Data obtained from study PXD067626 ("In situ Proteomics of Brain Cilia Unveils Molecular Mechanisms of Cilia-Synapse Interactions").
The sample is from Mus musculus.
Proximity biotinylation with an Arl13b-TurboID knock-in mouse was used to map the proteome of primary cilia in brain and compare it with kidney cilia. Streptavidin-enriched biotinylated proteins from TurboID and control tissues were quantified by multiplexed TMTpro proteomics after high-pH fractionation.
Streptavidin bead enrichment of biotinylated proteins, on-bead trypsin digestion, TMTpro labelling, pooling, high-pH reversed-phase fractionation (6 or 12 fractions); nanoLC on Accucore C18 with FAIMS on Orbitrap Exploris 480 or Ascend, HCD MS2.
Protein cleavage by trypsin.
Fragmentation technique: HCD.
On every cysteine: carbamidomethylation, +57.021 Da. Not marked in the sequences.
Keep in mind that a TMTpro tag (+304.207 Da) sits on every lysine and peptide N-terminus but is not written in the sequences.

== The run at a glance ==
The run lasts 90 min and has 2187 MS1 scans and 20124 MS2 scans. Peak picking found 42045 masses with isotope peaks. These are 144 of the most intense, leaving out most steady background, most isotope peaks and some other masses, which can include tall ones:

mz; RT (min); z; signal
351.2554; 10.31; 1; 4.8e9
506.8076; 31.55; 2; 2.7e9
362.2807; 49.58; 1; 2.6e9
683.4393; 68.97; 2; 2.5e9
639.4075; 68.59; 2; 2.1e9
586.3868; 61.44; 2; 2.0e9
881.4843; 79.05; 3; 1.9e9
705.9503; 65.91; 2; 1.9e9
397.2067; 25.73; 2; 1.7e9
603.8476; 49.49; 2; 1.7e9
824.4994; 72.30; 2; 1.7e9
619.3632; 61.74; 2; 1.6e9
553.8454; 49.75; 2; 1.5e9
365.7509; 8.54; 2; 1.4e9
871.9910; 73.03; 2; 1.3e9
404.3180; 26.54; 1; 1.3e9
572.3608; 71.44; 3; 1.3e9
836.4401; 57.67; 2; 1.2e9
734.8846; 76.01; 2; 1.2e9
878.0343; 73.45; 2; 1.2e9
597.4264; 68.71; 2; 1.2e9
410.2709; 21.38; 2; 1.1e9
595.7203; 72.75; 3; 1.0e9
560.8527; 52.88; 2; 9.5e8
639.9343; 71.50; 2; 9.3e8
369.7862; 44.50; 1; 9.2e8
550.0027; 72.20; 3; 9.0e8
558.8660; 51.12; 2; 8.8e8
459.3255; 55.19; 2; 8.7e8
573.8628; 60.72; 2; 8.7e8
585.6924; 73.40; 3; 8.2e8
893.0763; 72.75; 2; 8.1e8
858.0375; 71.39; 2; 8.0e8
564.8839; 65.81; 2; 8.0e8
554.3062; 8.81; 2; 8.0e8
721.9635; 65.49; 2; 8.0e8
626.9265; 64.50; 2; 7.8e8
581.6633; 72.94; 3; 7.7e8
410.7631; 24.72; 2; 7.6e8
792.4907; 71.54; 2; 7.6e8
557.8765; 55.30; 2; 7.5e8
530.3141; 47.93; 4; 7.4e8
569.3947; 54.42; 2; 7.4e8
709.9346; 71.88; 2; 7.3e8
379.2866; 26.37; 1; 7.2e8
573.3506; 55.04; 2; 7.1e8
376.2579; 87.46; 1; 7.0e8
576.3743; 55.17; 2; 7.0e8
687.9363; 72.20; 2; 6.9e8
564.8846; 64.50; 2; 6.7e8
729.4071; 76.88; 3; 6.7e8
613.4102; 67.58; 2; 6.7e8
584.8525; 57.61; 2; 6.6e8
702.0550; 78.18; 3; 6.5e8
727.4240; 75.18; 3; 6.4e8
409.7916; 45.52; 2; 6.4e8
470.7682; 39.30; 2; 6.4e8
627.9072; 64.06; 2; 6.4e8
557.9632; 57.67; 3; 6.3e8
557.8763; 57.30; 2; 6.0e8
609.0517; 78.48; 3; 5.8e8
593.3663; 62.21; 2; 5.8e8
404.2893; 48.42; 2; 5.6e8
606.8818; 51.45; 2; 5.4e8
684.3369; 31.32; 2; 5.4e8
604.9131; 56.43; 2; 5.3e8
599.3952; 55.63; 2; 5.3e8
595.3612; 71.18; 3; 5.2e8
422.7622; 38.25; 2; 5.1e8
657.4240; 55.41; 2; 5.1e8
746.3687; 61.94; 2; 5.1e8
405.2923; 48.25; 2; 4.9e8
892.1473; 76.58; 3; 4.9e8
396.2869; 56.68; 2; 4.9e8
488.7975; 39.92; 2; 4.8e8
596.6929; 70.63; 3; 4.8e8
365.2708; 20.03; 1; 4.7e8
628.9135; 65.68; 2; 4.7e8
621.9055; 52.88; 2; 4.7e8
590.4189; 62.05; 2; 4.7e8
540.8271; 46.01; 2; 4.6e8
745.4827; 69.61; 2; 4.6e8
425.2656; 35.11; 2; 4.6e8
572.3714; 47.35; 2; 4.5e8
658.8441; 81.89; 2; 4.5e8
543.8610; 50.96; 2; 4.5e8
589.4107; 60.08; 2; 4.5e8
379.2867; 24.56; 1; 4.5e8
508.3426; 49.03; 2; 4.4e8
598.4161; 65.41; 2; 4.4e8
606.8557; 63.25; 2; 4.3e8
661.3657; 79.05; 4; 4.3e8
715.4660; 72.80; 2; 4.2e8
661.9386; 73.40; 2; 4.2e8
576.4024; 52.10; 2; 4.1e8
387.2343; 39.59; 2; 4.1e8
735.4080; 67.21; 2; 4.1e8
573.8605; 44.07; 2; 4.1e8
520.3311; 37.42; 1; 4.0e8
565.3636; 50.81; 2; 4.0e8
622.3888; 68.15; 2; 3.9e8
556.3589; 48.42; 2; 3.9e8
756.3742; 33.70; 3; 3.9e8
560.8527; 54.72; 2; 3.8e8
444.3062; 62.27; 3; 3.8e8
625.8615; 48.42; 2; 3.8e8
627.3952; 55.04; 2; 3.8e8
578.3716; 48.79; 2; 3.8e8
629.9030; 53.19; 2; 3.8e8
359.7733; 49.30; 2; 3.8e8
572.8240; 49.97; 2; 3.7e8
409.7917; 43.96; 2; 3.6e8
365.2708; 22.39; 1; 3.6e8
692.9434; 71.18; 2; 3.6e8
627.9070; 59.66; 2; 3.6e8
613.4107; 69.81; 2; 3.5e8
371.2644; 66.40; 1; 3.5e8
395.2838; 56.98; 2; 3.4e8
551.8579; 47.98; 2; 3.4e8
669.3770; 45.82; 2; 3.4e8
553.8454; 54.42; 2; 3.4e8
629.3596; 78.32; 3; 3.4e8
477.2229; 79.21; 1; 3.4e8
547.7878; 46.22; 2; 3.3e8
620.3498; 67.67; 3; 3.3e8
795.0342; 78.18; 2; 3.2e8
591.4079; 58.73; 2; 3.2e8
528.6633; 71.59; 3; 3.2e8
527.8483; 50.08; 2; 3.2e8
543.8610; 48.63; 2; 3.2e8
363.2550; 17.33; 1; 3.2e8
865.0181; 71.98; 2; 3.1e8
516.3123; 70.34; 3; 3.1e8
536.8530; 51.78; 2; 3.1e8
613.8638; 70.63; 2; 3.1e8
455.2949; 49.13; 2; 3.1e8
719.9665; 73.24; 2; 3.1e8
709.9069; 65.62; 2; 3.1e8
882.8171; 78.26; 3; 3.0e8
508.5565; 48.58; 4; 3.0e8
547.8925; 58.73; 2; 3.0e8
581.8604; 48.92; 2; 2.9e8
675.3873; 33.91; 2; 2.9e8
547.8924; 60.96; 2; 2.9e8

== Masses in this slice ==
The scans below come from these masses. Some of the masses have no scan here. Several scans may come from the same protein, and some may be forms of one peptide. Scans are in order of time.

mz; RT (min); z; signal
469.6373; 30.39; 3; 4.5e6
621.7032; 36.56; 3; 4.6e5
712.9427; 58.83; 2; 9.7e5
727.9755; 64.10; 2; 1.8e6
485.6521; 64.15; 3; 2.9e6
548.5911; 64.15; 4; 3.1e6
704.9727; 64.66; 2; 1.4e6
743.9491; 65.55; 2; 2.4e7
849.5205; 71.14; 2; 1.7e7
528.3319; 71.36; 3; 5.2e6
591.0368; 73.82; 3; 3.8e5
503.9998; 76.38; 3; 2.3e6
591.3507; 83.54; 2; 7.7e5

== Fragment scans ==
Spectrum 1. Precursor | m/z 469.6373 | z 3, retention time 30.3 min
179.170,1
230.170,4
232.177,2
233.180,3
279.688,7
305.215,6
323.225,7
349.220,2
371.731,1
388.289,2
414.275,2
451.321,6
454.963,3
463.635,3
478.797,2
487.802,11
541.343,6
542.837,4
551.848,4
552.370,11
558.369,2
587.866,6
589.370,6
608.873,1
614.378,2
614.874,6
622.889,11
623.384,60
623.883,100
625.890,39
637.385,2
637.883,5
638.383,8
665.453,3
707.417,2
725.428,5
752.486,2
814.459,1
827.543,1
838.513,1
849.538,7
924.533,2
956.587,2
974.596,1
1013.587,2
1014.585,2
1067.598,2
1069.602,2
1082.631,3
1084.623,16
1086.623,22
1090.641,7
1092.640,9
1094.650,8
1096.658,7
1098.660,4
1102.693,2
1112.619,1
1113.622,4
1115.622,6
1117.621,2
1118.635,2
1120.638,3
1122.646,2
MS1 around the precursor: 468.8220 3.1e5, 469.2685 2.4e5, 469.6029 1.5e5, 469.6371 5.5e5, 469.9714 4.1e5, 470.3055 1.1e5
Proposed peptide: PRPSITK
Confidence in the match: fair
Fragment annotation:
179.170,1 (?)
230.170,4 (?)
232.177,2 (?)
233.180,3 (?)
279.688,7 (b2 2+)
305.215,6 (whole tag)
323.225,7 (?)
349.220,2 (?)
371.731,1 (b4 2+)
388.289,2 (?)
414.275,2 (?)
451.321,6 (y1)
454.963,3 (?)
463.635,3 (prec-H2O 3+)
478.797,2 (b6 2+)
487.802,11 (?)
541.343,6 (b2-NH3)
542.837,4 (?)
551.848,4 (?)
552.370,11 (y2)
558.369,2 (b2)
587.866,6 (?)
589.370,6 (?)
608.873,1 (?)
614.378,2 (?)
614.874,6 (?)
622.889,11 (?)
623.384,60 (?)
623.883,100 (?)
625.890,39 (?)
637.385,2 (?)
637.883,5 (?)
638.383,8 (?)
665.453,3 (y3)
707.417,2 (?)
725.428,5 (b4-NH3)
752.486,2 (y4)
814.459,1 (?)
827.543,1 (?)
838.513,1 (b5-NH3)
849.538,7 (y5)
924.533,2 (?)
956.587,2 (b6)
974.596,1 (?)
1013.587,2 (?)
1014.585,2 (?)
1067.598,2 (?)
1069.602,2 (?)
1082.631,3 (?)
1084.623,16 (?)
1086.623,22 (?)
1090.641,7 (?)
1092.640,9 (?)
1094.650,8 (?)
1096.658,7 (?)
1098.660,4 (?)
1102.693,2 (?)
1112.619,1 (?)
1113.622,4 (?)
1115.622,6 (?)
1117.621,2 (?)
1118.635,2 (?)
1120.638,3 (?)
1122.646,2 (?)

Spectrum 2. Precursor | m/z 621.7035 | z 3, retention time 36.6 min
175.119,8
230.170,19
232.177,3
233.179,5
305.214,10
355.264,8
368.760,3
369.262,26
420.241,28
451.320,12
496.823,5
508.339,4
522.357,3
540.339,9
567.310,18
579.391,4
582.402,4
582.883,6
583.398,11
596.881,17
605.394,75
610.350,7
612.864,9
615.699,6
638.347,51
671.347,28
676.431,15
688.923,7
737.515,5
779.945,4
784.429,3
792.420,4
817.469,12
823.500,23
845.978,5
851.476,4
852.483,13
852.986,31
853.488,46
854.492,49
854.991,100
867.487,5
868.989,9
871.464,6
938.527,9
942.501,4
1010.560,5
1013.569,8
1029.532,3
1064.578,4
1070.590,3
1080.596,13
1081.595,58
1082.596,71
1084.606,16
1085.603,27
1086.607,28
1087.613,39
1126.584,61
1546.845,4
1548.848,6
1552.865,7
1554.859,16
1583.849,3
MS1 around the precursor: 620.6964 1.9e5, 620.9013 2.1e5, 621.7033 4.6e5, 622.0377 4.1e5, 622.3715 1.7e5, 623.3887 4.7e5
Proposed peptide: KPSASLPSPSGAR
Confidence in the match: firm
Fragment annotation:
175.119,8 (y1)
230.170,19 (?)
232.177,3 (?)
233.179,5 (?)
305.214,10 (whole tag)
355.264,8 (?)
368.760,3 (?)
369.262,26 (b1 2+)
420.241,28 (?)
451.320,12 (?)
496.823,5 (b4 2+)
508.339,4 (?)
522.357,3 (?)
540.339,9 (b5 2+)
567.310,18 (?)
579.391,4 (?)
582.402,4 (?)
582.883,6 (?)
583.398,11 (?)
596.881,17 (b6 2+)
605.394,75 (?)
610.350,7 (?)
612.864,9 (?)
615.699,6 (prec-H2O 3+)
638.347,51 (?)
671.347,28 (y7)
676.431,15 (?)
688.923,7 (b8 2+)
737.515,5 (b1)
779.945,4 (?)
784.429,3 (y8)
792.420,4 (?)
817.469,12 (?)
823.500,23 (?)
845.978,5 (?)
851.476,4 (?)
852.483,13 (?)
852.986,31 (?)
853.488,46 (?)
854.492,49 (?)
854.991,100 (?)
867.487,5 (?)
868.989,9 (?)
871.464,6 (y9)
938.527,9 (?)
942.501,4 (y10)
1010.560,5 (?)
1013.569,8 (?)
1029.532,3 (y11)
1064.578,4 (?)
1070.590,3 (?)
1080.596,13 (?)
1081.595,58 (?)
1082.596,71 (?)
1084.606,16 (?)
1085.603,27 (?)
1086.607,28 (?)
1087.613,39 (?)
1126.584,61 (y12)
1546.845,4 (?)
1548.848,6 (?)
1552.865,7 (?)
1554.859,16 (?)
1583.849,3 (?)

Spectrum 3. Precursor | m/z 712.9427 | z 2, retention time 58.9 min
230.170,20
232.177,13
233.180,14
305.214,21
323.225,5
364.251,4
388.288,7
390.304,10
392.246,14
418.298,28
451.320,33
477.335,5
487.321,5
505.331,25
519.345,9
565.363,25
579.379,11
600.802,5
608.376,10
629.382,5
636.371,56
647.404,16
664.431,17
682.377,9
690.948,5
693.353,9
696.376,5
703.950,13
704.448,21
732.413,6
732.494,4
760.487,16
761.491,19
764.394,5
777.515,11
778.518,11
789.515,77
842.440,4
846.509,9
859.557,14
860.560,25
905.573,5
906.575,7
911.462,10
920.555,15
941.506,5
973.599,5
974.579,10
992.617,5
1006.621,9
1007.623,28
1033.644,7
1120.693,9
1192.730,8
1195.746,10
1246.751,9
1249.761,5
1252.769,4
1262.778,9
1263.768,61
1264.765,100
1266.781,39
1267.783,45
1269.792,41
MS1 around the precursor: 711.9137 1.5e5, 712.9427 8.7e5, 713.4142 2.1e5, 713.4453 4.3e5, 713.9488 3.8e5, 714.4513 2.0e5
Proposed peptide: SLMPLQK
Confidence in the match: good
Fragment annotation:
230.170,20 (?)
232.177,13 (?)
233.180,14 (?)
305.214,21 (whole tag)
323.225,5 (?)
364.251,4 (a1)
388.288,7 (?)
390.304,10 (?)
392.246,14 (b1)
418.298,28 (?)
451.320,33 (y1)
477.335,5 (a2)
487.321,5 (b2-H2O)
505.331,25 (b2)
519.345,9 (?)
565.363,25 (?)
579.379,11 (y2)
600.802,5 (?)
608.376,10 (a3)
629.382,5 (?)
636.371,56 (b3)
647.404,16 (?)
664.431,17 (?)
682.377,9 (?)
690.948,5 (?)
693.353,9 (?)
696.376,5 (?)
703.950,13 (?)
704.448,21 (?)
732.413,6 (?)
732.494,4 (?)
760.487,16 (?)
761.491,19 (?)
764.394,5 (?)
777.515,11 (?)
778.518,11 (?)
789.515,77 (y4)
842.440,4 (?)
846.509,9 (b5)
859.557,14 (?)
860.560,25 (?)
905.573,5 (?)
906.575,7 (?)
911.462,10 (?)
920.555,15 (y5)
941.506,5 (?)
973.599,5 (?)
974.579,10 (?)
992.617,5 (?)
1006.621,9 (?)
1007.623,28 (?)
1033.644,7 (y6)
1120.693,9 (?)
1192.730,8 (?)
1195.746,10 (?)
1246.751,9 (?)
1249.761,5 (?)
1252.769,4 (?)
1262.778,9 (?)
1263.768,61 (?)
1264.765,100 (?)
1266.781,39 (?)
1267.783,45 (?)
1269.792,41 (?)

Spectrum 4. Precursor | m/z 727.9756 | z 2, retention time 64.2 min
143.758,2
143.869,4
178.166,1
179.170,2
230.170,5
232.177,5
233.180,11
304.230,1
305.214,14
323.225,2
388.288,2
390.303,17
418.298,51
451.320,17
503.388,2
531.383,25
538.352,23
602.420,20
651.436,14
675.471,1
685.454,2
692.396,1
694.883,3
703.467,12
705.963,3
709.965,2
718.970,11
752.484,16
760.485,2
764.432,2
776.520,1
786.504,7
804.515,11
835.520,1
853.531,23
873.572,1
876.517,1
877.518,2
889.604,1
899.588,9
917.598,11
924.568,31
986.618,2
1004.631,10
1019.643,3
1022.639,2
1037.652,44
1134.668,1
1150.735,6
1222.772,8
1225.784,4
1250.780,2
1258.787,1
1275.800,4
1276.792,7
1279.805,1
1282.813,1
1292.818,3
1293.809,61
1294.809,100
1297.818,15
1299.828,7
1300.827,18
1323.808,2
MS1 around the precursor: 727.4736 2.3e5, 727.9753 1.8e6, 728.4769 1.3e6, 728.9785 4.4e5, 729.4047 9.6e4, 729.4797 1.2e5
Proposed peptide: IIATTLSK
Confidence in the match: firm
Fragment annotation:
143.758,2 (?)
143.869,4 (?)
178.166,1 (?)
179.170,2 (?)
230.170,5 (?)
232.177,5 (?)
233.180,11 (?)
304.230,1 (?)
305.214,14 (whole tag)
323.225,2 (?)
388.288,2 (?)
390.303,17 (a1)
418.298,51 (b1)
451.320,17 (y1)
503.388,2 (a2)
531.383,25 (b2)
538.352,23 (y2)
602.420,20 (b3)
651.436,14 (y3)
675.471,1 (a4)
685.454,2 (b4-H2O)
692.396,1 (?)
694.883,3 (?)
703.467,12 (b4)
705.963,3 (?)
709.965,2 (?)
718.970,11 (prec-H2O 2+)
752.484,16 (y4)
760.485,2 (?)
764.432,2 (?)
776.520,1 (a5)
786.504,7 (b5-H2O)
804.515,11 (b5)
835.520,1 (y5-H2O)
853.531,23 (y5)
873.572,1 (?)
876.517,1 (?)
877.518,2 (?)
889.604,1 (a6)
899.588,9 (b6-H2O)
917.598,11 (b6)
924.568,31 (y6)
986.618,2 (b7-H2O)
1004.631,10 (b7)
1019.643,3 (y7-H2O)
1022.639,2 (?)
1037.652,44 (y7)
1134.668,1 (?)
1150.735,6 (?)
1222.772,8 (?)
1225.784,4 (?)
1250.780,2 (?)
1258.787,1 (?)
1275.800,4 (?)
1276.792,7 (?)
1279.805,1 (?)
1282.813,1 (?)
1292.818,3 (?)
1293.809,61 (?)
1294.809,100 (?)
1297.818,15 (?)
1299.828,7 (?)
1300.827,18 (?)
1323.808,2 (?)

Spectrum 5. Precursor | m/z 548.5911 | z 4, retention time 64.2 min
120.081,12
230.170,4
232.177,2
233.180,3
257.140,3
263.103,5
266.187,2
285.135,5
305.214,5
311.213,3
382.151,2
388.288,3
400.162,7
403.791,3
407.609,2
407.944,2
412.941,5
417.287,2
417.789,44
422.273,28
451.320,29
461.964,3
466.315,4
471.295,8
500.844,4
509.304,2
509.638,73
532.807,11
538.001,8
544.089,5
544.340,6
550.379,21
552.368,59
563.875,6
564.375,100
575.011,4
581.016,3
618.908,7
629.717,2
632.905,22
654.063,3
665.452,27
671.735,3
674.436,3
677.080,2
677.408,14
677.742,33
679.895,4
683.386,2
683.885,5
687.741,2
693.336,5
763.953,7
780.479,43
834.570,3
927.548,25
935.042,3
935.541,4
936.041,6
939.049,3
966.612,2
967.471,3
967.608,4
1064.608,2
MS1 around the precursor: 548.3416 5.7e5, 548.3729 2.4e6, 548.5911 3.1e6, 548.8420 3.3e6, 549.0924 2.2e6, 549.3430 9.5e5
Proposed peptide: PKPPVHFDITK
Confidence in the match: firm
Fragment annotation:
120.081,12 (imm F)
230.170,4 (?)
232.177,2 (?)
233.180,3 (?)
257.140,3 (internal HF-CO)
263.103,5 (internal FD)
266.187,2 (?)
285.135,5 (internal HF)
305.214,5 (whole tag)
311.213,3 (?)
382.151,2 (?)
388.288,3 (?)
400.162,7 (internal HFD)
403.791,3 (?)
407.609,2 (?)
407.944,2 (?)
412.941,5 (?)
417.287,2 (?)
417.789,44 (b2 2+)
422.273,28 (b6 3+)
451.320,29 (y1)
461.964,3 (?)
466.315,4 (b3 2+)
471.295,8 (b7 3+)
500.844,4 (?)
509.304,2 (?)
509.638,73 (b8 3+)
532.807,11 (y6 2+)
538.001,8 (?)
544.089,5 (prec-H2O 4+)
544.340,6 (prec-NH3 4+)
550.379,21 (?)
552.368,59 (y2)
563.875,6 (?)
564.375,100 (b5 2+)
575.011,4 (?)
581.016,3 (b10 3+)
618.908,7 (?)
629.717,2 (?)
632.905,22 (b6 2+)
654.063,3 (?)
665.452,27 (y3)
671.735,3 (?)
674.436,3 (?)
677.080,2 (?)
677.408,14 (?)
677.742,33 (?)
679.895,4 (?)
683.386,2 (?)
683.885,5 (?)
687.741,2 (?)
693.336,5 (internal PPVHFD)
763.953,7 (b8 2+)
780.479,43 (y4)
834.570,3 (b2)
927.548,25 (y5)
935.042,3 (?)
935.541,4 (?)
936.041,6 (?)
939.049,3 (?)
966.612,2 (?)
967.471,3 (?)
967.608,4 (?)
1064.608,2 (y6)

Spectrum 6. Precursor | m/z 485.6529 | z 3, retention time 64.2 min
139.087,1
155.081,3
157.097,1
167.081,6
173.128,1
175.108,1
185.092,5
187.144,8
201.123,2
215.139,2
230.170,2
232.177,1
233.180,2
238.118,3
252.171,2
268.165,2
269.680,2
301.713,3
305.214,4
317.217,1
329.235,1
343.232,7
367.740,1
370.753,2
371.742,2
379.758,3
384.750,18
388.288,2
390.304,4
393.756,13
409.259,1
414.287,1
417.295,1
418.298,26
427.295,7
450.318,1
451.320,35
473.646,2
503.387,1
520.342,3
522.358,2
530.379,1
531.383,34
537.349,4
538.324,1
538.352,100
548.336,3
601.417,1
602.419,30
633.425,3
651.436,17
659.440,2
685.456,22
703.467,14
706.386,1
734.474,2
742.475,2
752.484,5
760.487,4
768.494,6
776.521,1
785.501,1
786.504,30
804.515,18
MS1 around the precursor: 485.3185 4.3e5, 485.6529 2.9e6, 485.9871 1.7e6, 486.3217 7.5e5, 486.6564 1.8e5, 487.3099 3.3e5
The same neutral mass as scan 4, in a different charge state and at about the same time. Shared peaks include that scan's b2, b3, b4, b5, y1, y2, y3 and y4.
Proposed peptide: IIATTLSK
Confidence in the match: firm
Fragment annotation:
139.087,1 (?)
155.081,3 (?)
157.097,1 (?)
167.081,6 (?)
173.128,1 (internal LS-CO)
175.108,1 (?)
185.092,5 (?)
187.144,8 (internal TL-CO)
201.123,2 (internal LS)
215.139,2 (internal TL)
230.170,2 (?)
232.177,1 (?)
233.180,2 (?)
238.118,3 (?)
252.171,2 (?)
268.165,2 (?)
269.680,2 (y2 2+)
301.713,3 (?)
305.214,4 (whole tag)
317.217,1 (y3-H2O 2+)
329.235,1 (?)
343.232,7 (?)
367.740,1 (y4-H2O 2+)
370.753,2 (?)
371.742,2 (?)
379.758,3 (?)
384.750,18 (?)
388.288,2 (?)
390.304,4 (a1)
393.756,13 (?)
409.259,1 (?)
414.287,1 (?)
417.295,1 (?)
418.298,26 (b1)
427.295,7 (?)
450.318,1 (?)
451.320,35 (y1)
473.646,2 (?)
503.387,1 (a2)
520.342,3 (y2-H2O)
522.358,2 (?)
530.379,1 (?)
531.383,34 (b2)
537.349,4 (?)
538.324,1 (?)
538.352,100 (y2)
548.336,3 (?)
601.417,1 (?)
602.419,30 (b3)
633.425,3 (y3-H2O)
651.436,17 (y3)
659.440,2 (?)
685.456,22 (b4-H2O)
703.467,14 (b4)
706.386,1 (?)
734.474,2 (y4-H2O)
742.475,2 (?)
752.484,5 (y4)
760.487,4 (?)
768.494,6 (?)
776.521,1 (a5)
785.501,1 (?)
786.504,30 (b5-H2O)
804.515,18 (b5)

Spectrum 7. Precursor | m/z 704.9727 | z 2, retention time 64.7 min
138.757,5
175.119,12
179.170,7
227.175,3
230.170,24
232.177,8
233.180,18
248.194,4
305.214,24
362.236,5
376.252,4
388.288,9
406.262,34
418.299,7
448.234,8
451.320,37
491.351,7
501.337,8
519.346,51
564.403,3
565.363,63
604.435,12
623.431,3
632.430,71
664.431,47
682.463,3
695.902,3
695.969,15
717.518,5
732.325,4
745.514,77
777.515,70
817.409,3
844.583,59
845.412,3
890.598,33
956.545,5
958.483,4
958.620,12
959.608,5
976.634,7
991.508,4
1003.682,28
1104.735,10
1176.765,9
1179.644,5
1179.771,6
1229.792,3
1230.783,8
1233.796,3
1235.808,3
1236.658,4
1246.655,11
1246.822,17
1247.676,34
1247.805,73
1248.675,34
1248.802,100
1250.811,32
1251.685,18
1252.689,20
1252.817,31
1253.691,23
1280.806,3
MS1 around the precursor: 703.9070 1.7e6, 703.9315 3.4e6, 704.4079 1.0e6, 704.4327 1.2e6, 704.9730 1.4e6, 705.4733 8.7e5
Proposed peptide: TLILVNK
Confidence in the match: firm
Fragment annotation:
138.757,5 (?)
175.119,12 (?)
179.170,7 (?)
227.175,3 (internal LI)
230.170,24 (?)
232.177,8 (?)
233.180,18 (?)
248.194,4 (?)
305.214,24 (whole tag)
362.236,5 (?)
376.252,4 (?)
388.288,9 (?)
406.262,34 (b1)
418.299,7 (?)
448.234,8 (?)
451.320,37 (y1)
491.351,7 (a2)
501.337,8 (b2-H2O)
519.346,51 (b2)
564.403,3 (?)
565.363,63 (y2)
604.435,12 (a3)
623.431,3 (?)
632.430,71 (b3)
664.431,47 (y3)
682.463,3 (?)
695.902,3 (?)
695.969,15 (prec-H2O 2+)
717.518,5 (a4)
732.325,4 (?)
745.514,77 (b4)
777.515,70 (y4)
817.409,3 (?)
844.583,59 (b5)
845.412,3 (?)
890.598,33 (y5)
956.545,5 (?)
958.483,4 (?)
958.620,12 (b6)
959.608,5 (?)
976.634,7 (?)
991.508,4 (?)
1003.682,28 (y6)
1104.735,10 (?)
1176.765,9 (?)
1179.644,5 (?)
1179.771,6 (?)
1229.792,3 (?)
1230.783,8 (?)
1233.796,3 (?)
1235.808,3 (?)
1236.658,4 (?)
1246.655,11 (?)
1246.822,17 (?)
1247.676,34 (?)
1247.805,73 (?)
1248.675,34 (?)
1248.802,100 (?)
1250.811,32 (?)
1251.685,18 (?)
1252.689,20 (?)
1252.817,31 (?)
1253.691,23 (?)
1280.806,3 (?)

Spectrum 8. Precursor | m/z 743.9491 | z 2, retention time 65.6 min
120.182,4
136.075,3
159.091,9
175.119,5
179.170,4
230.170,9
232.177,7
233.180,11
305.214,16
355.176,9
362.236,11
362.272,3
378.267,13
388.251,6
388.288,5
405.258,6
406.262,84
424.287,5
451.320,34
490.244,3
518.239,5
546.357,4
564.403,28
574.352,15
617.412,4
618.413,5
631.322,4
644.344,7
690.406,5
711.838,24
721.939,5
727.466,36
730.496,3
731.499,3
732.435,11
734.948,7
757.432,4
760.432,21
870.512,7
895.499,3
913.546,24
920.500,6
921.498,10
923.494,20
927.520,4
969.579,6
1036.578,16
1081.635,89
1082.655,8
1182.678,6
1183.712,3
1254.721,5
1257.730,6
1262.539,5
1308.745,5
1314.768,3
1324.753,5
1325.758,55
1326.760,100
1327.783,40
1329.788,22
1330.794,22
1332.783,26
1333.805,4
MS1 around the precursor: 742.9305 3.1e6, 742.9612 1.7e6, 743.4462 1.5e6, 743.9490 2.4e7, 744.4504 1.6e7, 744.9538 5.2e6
Proposed peptide: TPAWYLK
Confidence in the match: good
Fragment annotation:
120.182,4 (?)
136.075,3 (imm Y)
159.091,9 (imm W)
175.119,5 (?)
179.170,4 (?)
230.170,9 (?)
232.177,7 (?)
233.180,11 (?)
305.214,16 (whole tag)
355.176,9 (internal PAW)
362.236,11 (?)
362.272,3 (?)
378.267,13 (a1)
388.251,6 (?)
388.288,5 (?)
405.258,6 (?)
406.262,84 (b1)
424.287,5 (?)
451.320,34 (y1)
490.244,3 (?)
518.239,5 (internal PAWY)
546.357,4 (a3)
564.403,28 (y2)
574.352,15 (b3)
617.412,4 (?)
618.413,5 (?)
631.322,4 (internal PAWYL)
644.344,7 (?)
690.406,5 (?)
711.838,24 (?)
721.939,5 (?)
727.466,36 (y3)
730.496,3 (?)
731.499,3 (?)
732.435,11 (a4)
734.948,7 (prec-H2O 2+)
757.432,4 (?)
760.432,21 (b4)
870.512,7 (?)
895.499,3 (a5)
913.546,24 (y4)
920.500,6 (?)
921.498,10 (?)
923.494,20 (b5)
927.520,4 (?)
969.579,6 (?)
1036.578,16 (b6)
1081.635,89 (y6)
1082.655,8 (?)
1182.678,6 (?)
1183.712,3 (?)
1254.721,5 (?)
1257.730,6 (?)
1262.539,5 (?)
1308.745,5 (?)
1314.768,3 (?)
1324.753,5 (?)
1325.758,55 (?)
1326.760,100 (?)
1327.783,40 (?)
1329.788,22 (?)
1330.794,22 (?)
1332.783,26 (?)
1333.805,4 (?)
Likely also present: TLVLIGAQGVGR (2+), giving 175.119 y1; 618.413 b3; 644.344 y7; 731.499 b4; 757.432 y8; 870.512 y9; 969.579 y10

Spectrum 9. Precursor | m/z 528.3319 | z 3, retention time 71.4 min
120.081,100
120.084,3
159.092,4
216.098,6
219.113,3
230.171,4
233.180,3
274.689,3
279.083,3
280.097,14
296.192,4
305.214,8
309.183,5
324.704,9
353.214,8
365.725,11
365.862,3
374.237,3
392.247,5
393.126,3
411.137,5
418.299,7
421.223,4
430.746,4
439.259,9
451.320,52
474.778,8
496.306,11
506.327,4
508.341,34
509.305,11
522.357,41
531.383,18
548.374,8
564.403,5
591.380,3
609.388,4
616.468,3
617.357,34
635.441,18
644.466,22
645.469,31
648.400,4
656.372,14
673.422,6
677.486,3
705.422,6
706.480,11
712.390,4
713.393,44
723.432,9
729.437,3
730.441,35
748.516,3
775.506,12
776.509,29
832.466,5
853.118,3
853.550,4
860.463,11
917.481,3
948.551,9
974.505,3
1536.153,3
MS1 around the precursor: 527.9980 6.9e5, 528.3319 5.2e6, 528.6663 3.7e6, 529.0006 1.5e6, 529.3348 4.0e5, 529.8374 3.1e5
Proposed peptide: SPQLFALAK
Confidence in the match: firm
Fragment annotation:
120.081,100 (imm F)
120.084,3 (?)
159.092,4 (?)
216.098,6 (?)
219.113,3 (internal FA)
230.171,4 (?)
233.180,3 (?)
274.689,3 (?)
279.083,3 (?)
280.097,14 (?)
296.192,4 (?)
305.214,8 (whole tag)
309.183,5 (?)
324.704,9 (?)
353.214,8 (?)
365.725,11 (?)
365.862,3 (?)
374.237,3 (?)
392.247,5 (b1)
393.126,3 (?)
411.137,5 (?)
418.299,7 (?)
421.223,4 (?)
430.746,4 (?)
439.259,9 (?)
451.320,52 (y1)
474.778,8 (?)
496.306,11 (?)
506.327,4 (?)
508.341,34 (?)
509.305,11 (?)
522.357,41 (y2)
531.383,18 (?)
548.374,8 (?)
564.403,5 (?)
591.380,3 (?)
609.388,4 (?)
616.468,3 (?)
617.357,34 (b3)
635.441,18 (y3)
644.466,22 (?)
645.469,31 (?)
648.400,4 (?)
656.372,14 (?)
673.422,6 (?)
677.486,3 (?)
705.422,6 (?)
706.480,11 (y4)
712.390,4 (?)
713.393,44 (?)
723.432,9 (?)
729.437,3 (?)
730.441,35 (b4)
748.516,3 (?)
775.506,12 (?)
776.509,29 (?)
832.466,5 (?)
853.118,3 (?)
853.550,4 (y5)
860.463,11 (?)
917.481,3 (?)
948.551,9 (b6)
974.505,3 (?)
1536.153,3 (?)

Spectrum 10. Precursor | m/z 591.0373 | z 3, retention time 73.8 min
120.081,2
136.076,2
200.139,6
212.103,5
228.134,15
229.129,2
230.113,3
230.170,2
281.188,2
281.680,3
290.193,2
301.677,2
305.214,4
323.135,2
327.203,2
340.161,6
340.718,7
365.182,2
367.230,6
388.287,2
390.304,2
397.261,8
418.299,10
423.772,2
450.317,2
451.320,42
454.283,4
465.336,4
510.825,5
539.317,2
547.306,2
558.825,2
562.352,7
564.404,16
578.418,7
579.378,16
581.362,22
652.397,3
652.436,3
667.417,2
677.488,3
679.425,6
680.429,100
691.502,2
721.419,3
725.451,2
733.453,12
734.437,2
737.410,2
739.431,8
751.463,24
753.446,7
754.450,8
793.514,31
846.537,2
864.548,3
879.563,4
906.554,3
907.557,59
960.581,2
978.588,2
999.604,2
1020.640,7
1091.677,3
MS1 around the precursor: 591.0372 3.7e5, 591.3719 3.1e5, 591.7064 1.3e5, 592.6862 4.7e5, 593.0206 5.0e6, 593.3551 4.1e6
Proposed peptide: IYVINIATQK
Confidence in the match: firm
Fragment annotation:
120.081,2 (?)
136.076,2 (imm Y)
200.139,6 (internal IN-CO)
212.103,5 (internal TQ-H2O)
228.134,15 (internal IN)
229.129,2 (?)
230.113,3 (internal TQ)
230.170,2 (?)
281.188,2 (?)
281.680,3 (y2-NH3 2+)
290.193,2 (y2 2+)
301.677,2 (?)
305.214,4 (whole tag)
323.135,2 (?)
327.203,2 (internal VIN)
340.161,6 (?)
340.718,7 (y3 2+)
365.182,2 (?)
367.230,6 (y4-H2O 2+)
388.287,2 (?)
390.304,2 (a1)
397.261,8 (?)
418.299,10 (b1)
423.772,2 (y5-H2O 2+)
450.317,2 (?)
451.320,42 (y1)
454.283,4 (?)
465.336,4 (?)
510.825,5 (?)
539.317,2 (?)
547.306,2 (?)
558.825,2 (?)
562.352,7 (y2-NH3)
564.404,16 (?)
578.418,7 (?)
579.378,16 (y2)
581.362,22 (b2)
652.397,3 (?)
652.436,3 (a3)
667.417,2 (?)
677.488,3 (?)
679.425,6 (?)
680.429,100 (b3)
691.502,2 (?)
721.419,3 (?)
725.451,2 (?)
733.453,12 (y4-H2O)
734.437,2 (y4-NH3)
737.410,2 (?)
739.431,8 (?)
751.463,24 (y4)
753.446,7 (?)
754.450,8 (?)
793.514,31 (b4)
846.537,2 (y5-H2O)
864.548,3 (y5)
879.563,4 (a5)
906.554,3 (?)
907.557,59 (b5)
960.581,2 (y6-H2O)
978.588,2 (y6)
999.604,2 (?)
1020.640,7 (b6)
1091.677,3 (b7)

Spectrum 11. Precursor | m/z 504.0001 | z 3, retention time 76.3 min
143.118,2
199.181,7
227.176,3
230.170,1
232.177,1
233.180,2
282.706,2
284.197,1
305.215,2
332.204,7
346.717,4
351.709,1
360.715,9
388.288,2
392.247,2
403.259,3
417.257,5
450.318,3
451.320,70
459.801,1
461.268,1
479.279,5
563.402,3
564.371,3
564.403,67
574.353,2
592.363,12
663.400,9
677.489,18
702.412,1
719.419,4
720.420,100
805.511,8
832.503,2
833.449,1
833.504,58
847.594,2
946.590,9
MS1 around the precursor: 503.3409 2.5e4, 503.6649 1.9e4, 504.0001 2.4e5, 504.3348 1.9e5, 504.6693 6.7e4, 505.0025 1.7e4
Proposed peptide: SSIAGLLLK
Confidence in the match: firm
Fragment annotation:
143.118,2 (?)
199.181,7 (internal LL-CO)
227.176,3 (internal LL)
230.170,1 (?)
232.177,1 (?)
233.180,2 (?)
282.706,2 (y2 2+)
284.197,1 (internal GLL)
305.215,2 (whole tag)
332.204,7 (?)
346.717,4 (?)
351.709,1 (?)
360.715,9 (?)
388.288,2 (?)
392.247,2 (b1)
403.259,3 (?)
417.257,5 (?)
450.318,3 (?)
451.320,70 (y1)
459.801,1 (?)
461.268,1 (b2-H2O)
479.279,5 (b2)
563.402,3 (?)
564.371,3 (a3)
564.403,67 (y2)
574.353,2 (b3-H2O)
592.363,12 (b3)
663.400,9 (b4)
677.489,18 (y3)
702.412,1 (b5-H2O)
719.419,4 (?)
720.420,100 (b5)
805.511,8 (a6)
832.503,2 (?)
833.449,1 (?)
833.504,58 (b6)
847.594,2 (y5)
946.590,9 (b7)

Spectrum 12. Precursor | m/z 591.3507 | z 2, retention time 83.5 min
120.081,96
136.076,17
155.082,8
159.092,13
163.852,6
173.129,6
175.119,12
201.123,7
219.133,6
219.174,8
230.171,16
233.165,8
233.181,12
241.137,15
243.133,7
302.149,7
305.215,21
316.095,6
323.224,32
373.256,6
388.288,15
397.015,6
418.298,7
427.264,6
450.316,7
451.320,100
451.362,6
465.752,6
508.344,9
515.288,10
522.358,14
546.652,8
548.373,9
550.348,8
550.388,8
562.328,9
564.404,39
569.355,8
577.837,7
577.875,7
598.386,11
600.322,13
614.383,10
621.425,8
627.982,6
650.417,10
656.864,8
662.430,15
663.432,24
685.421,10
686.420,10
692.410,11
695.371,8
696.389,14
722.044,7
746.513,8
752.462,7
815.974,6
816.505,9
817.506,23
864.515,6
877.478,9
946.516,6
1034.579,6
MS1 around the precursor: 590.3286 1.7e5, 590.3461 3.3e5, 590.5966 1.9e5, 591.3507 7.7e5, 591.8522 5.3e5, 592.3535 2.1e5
Proposed peptide: no reliable match

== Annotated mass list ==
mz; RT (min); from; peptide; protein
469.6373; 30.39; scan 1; PRPSITK (uncertain); Arhgap35, if the peptide is right
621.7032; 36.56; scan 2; KPSASLPSPSGAR; a variant or close relative of Eml1
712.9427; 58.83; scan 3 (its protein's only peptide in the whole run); SLMPLQK; Dennd6b (or a close relative) (rests on one peptide)
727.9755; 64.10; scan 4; IIATTLSK; Map3k5
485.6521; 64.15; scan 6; IIATTLSK; Map3k5
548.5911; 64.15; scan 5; PKPPVHFDITK; Arhgap35
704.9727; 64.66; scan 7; TLILVNK; Arhgap35
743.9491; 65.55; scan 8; TPAWYLK; Map3k5
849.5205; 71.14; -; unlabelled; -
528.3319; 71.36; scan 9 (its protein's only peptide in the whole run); SPQLFALAK; Ttc27 (rests on one peptide)
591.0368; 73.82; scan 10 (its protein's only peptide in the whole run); IYVINIATQK; Pclo (rests on one peptide)
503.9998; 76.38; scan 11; SSIAGLLLK; Plec
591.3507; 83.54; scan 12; unlabelled; -

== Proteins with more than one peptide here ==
- Scans 4, 6 and 8: 2 peptides of Mitogen-activated protein kinase kinase kinase 5 (Map3k5, O35099). These scans cover residues 513-519 and 1112-1119 of its 1380 residues.
- Scans 5 and 7: 2 peptides of Rho GTPase-activating protein 35 (Arhgap35, Q91YM2). These scans cover residues 699-705 and 1044-1054 of its 1499 residues. Scan 1 may belong here too.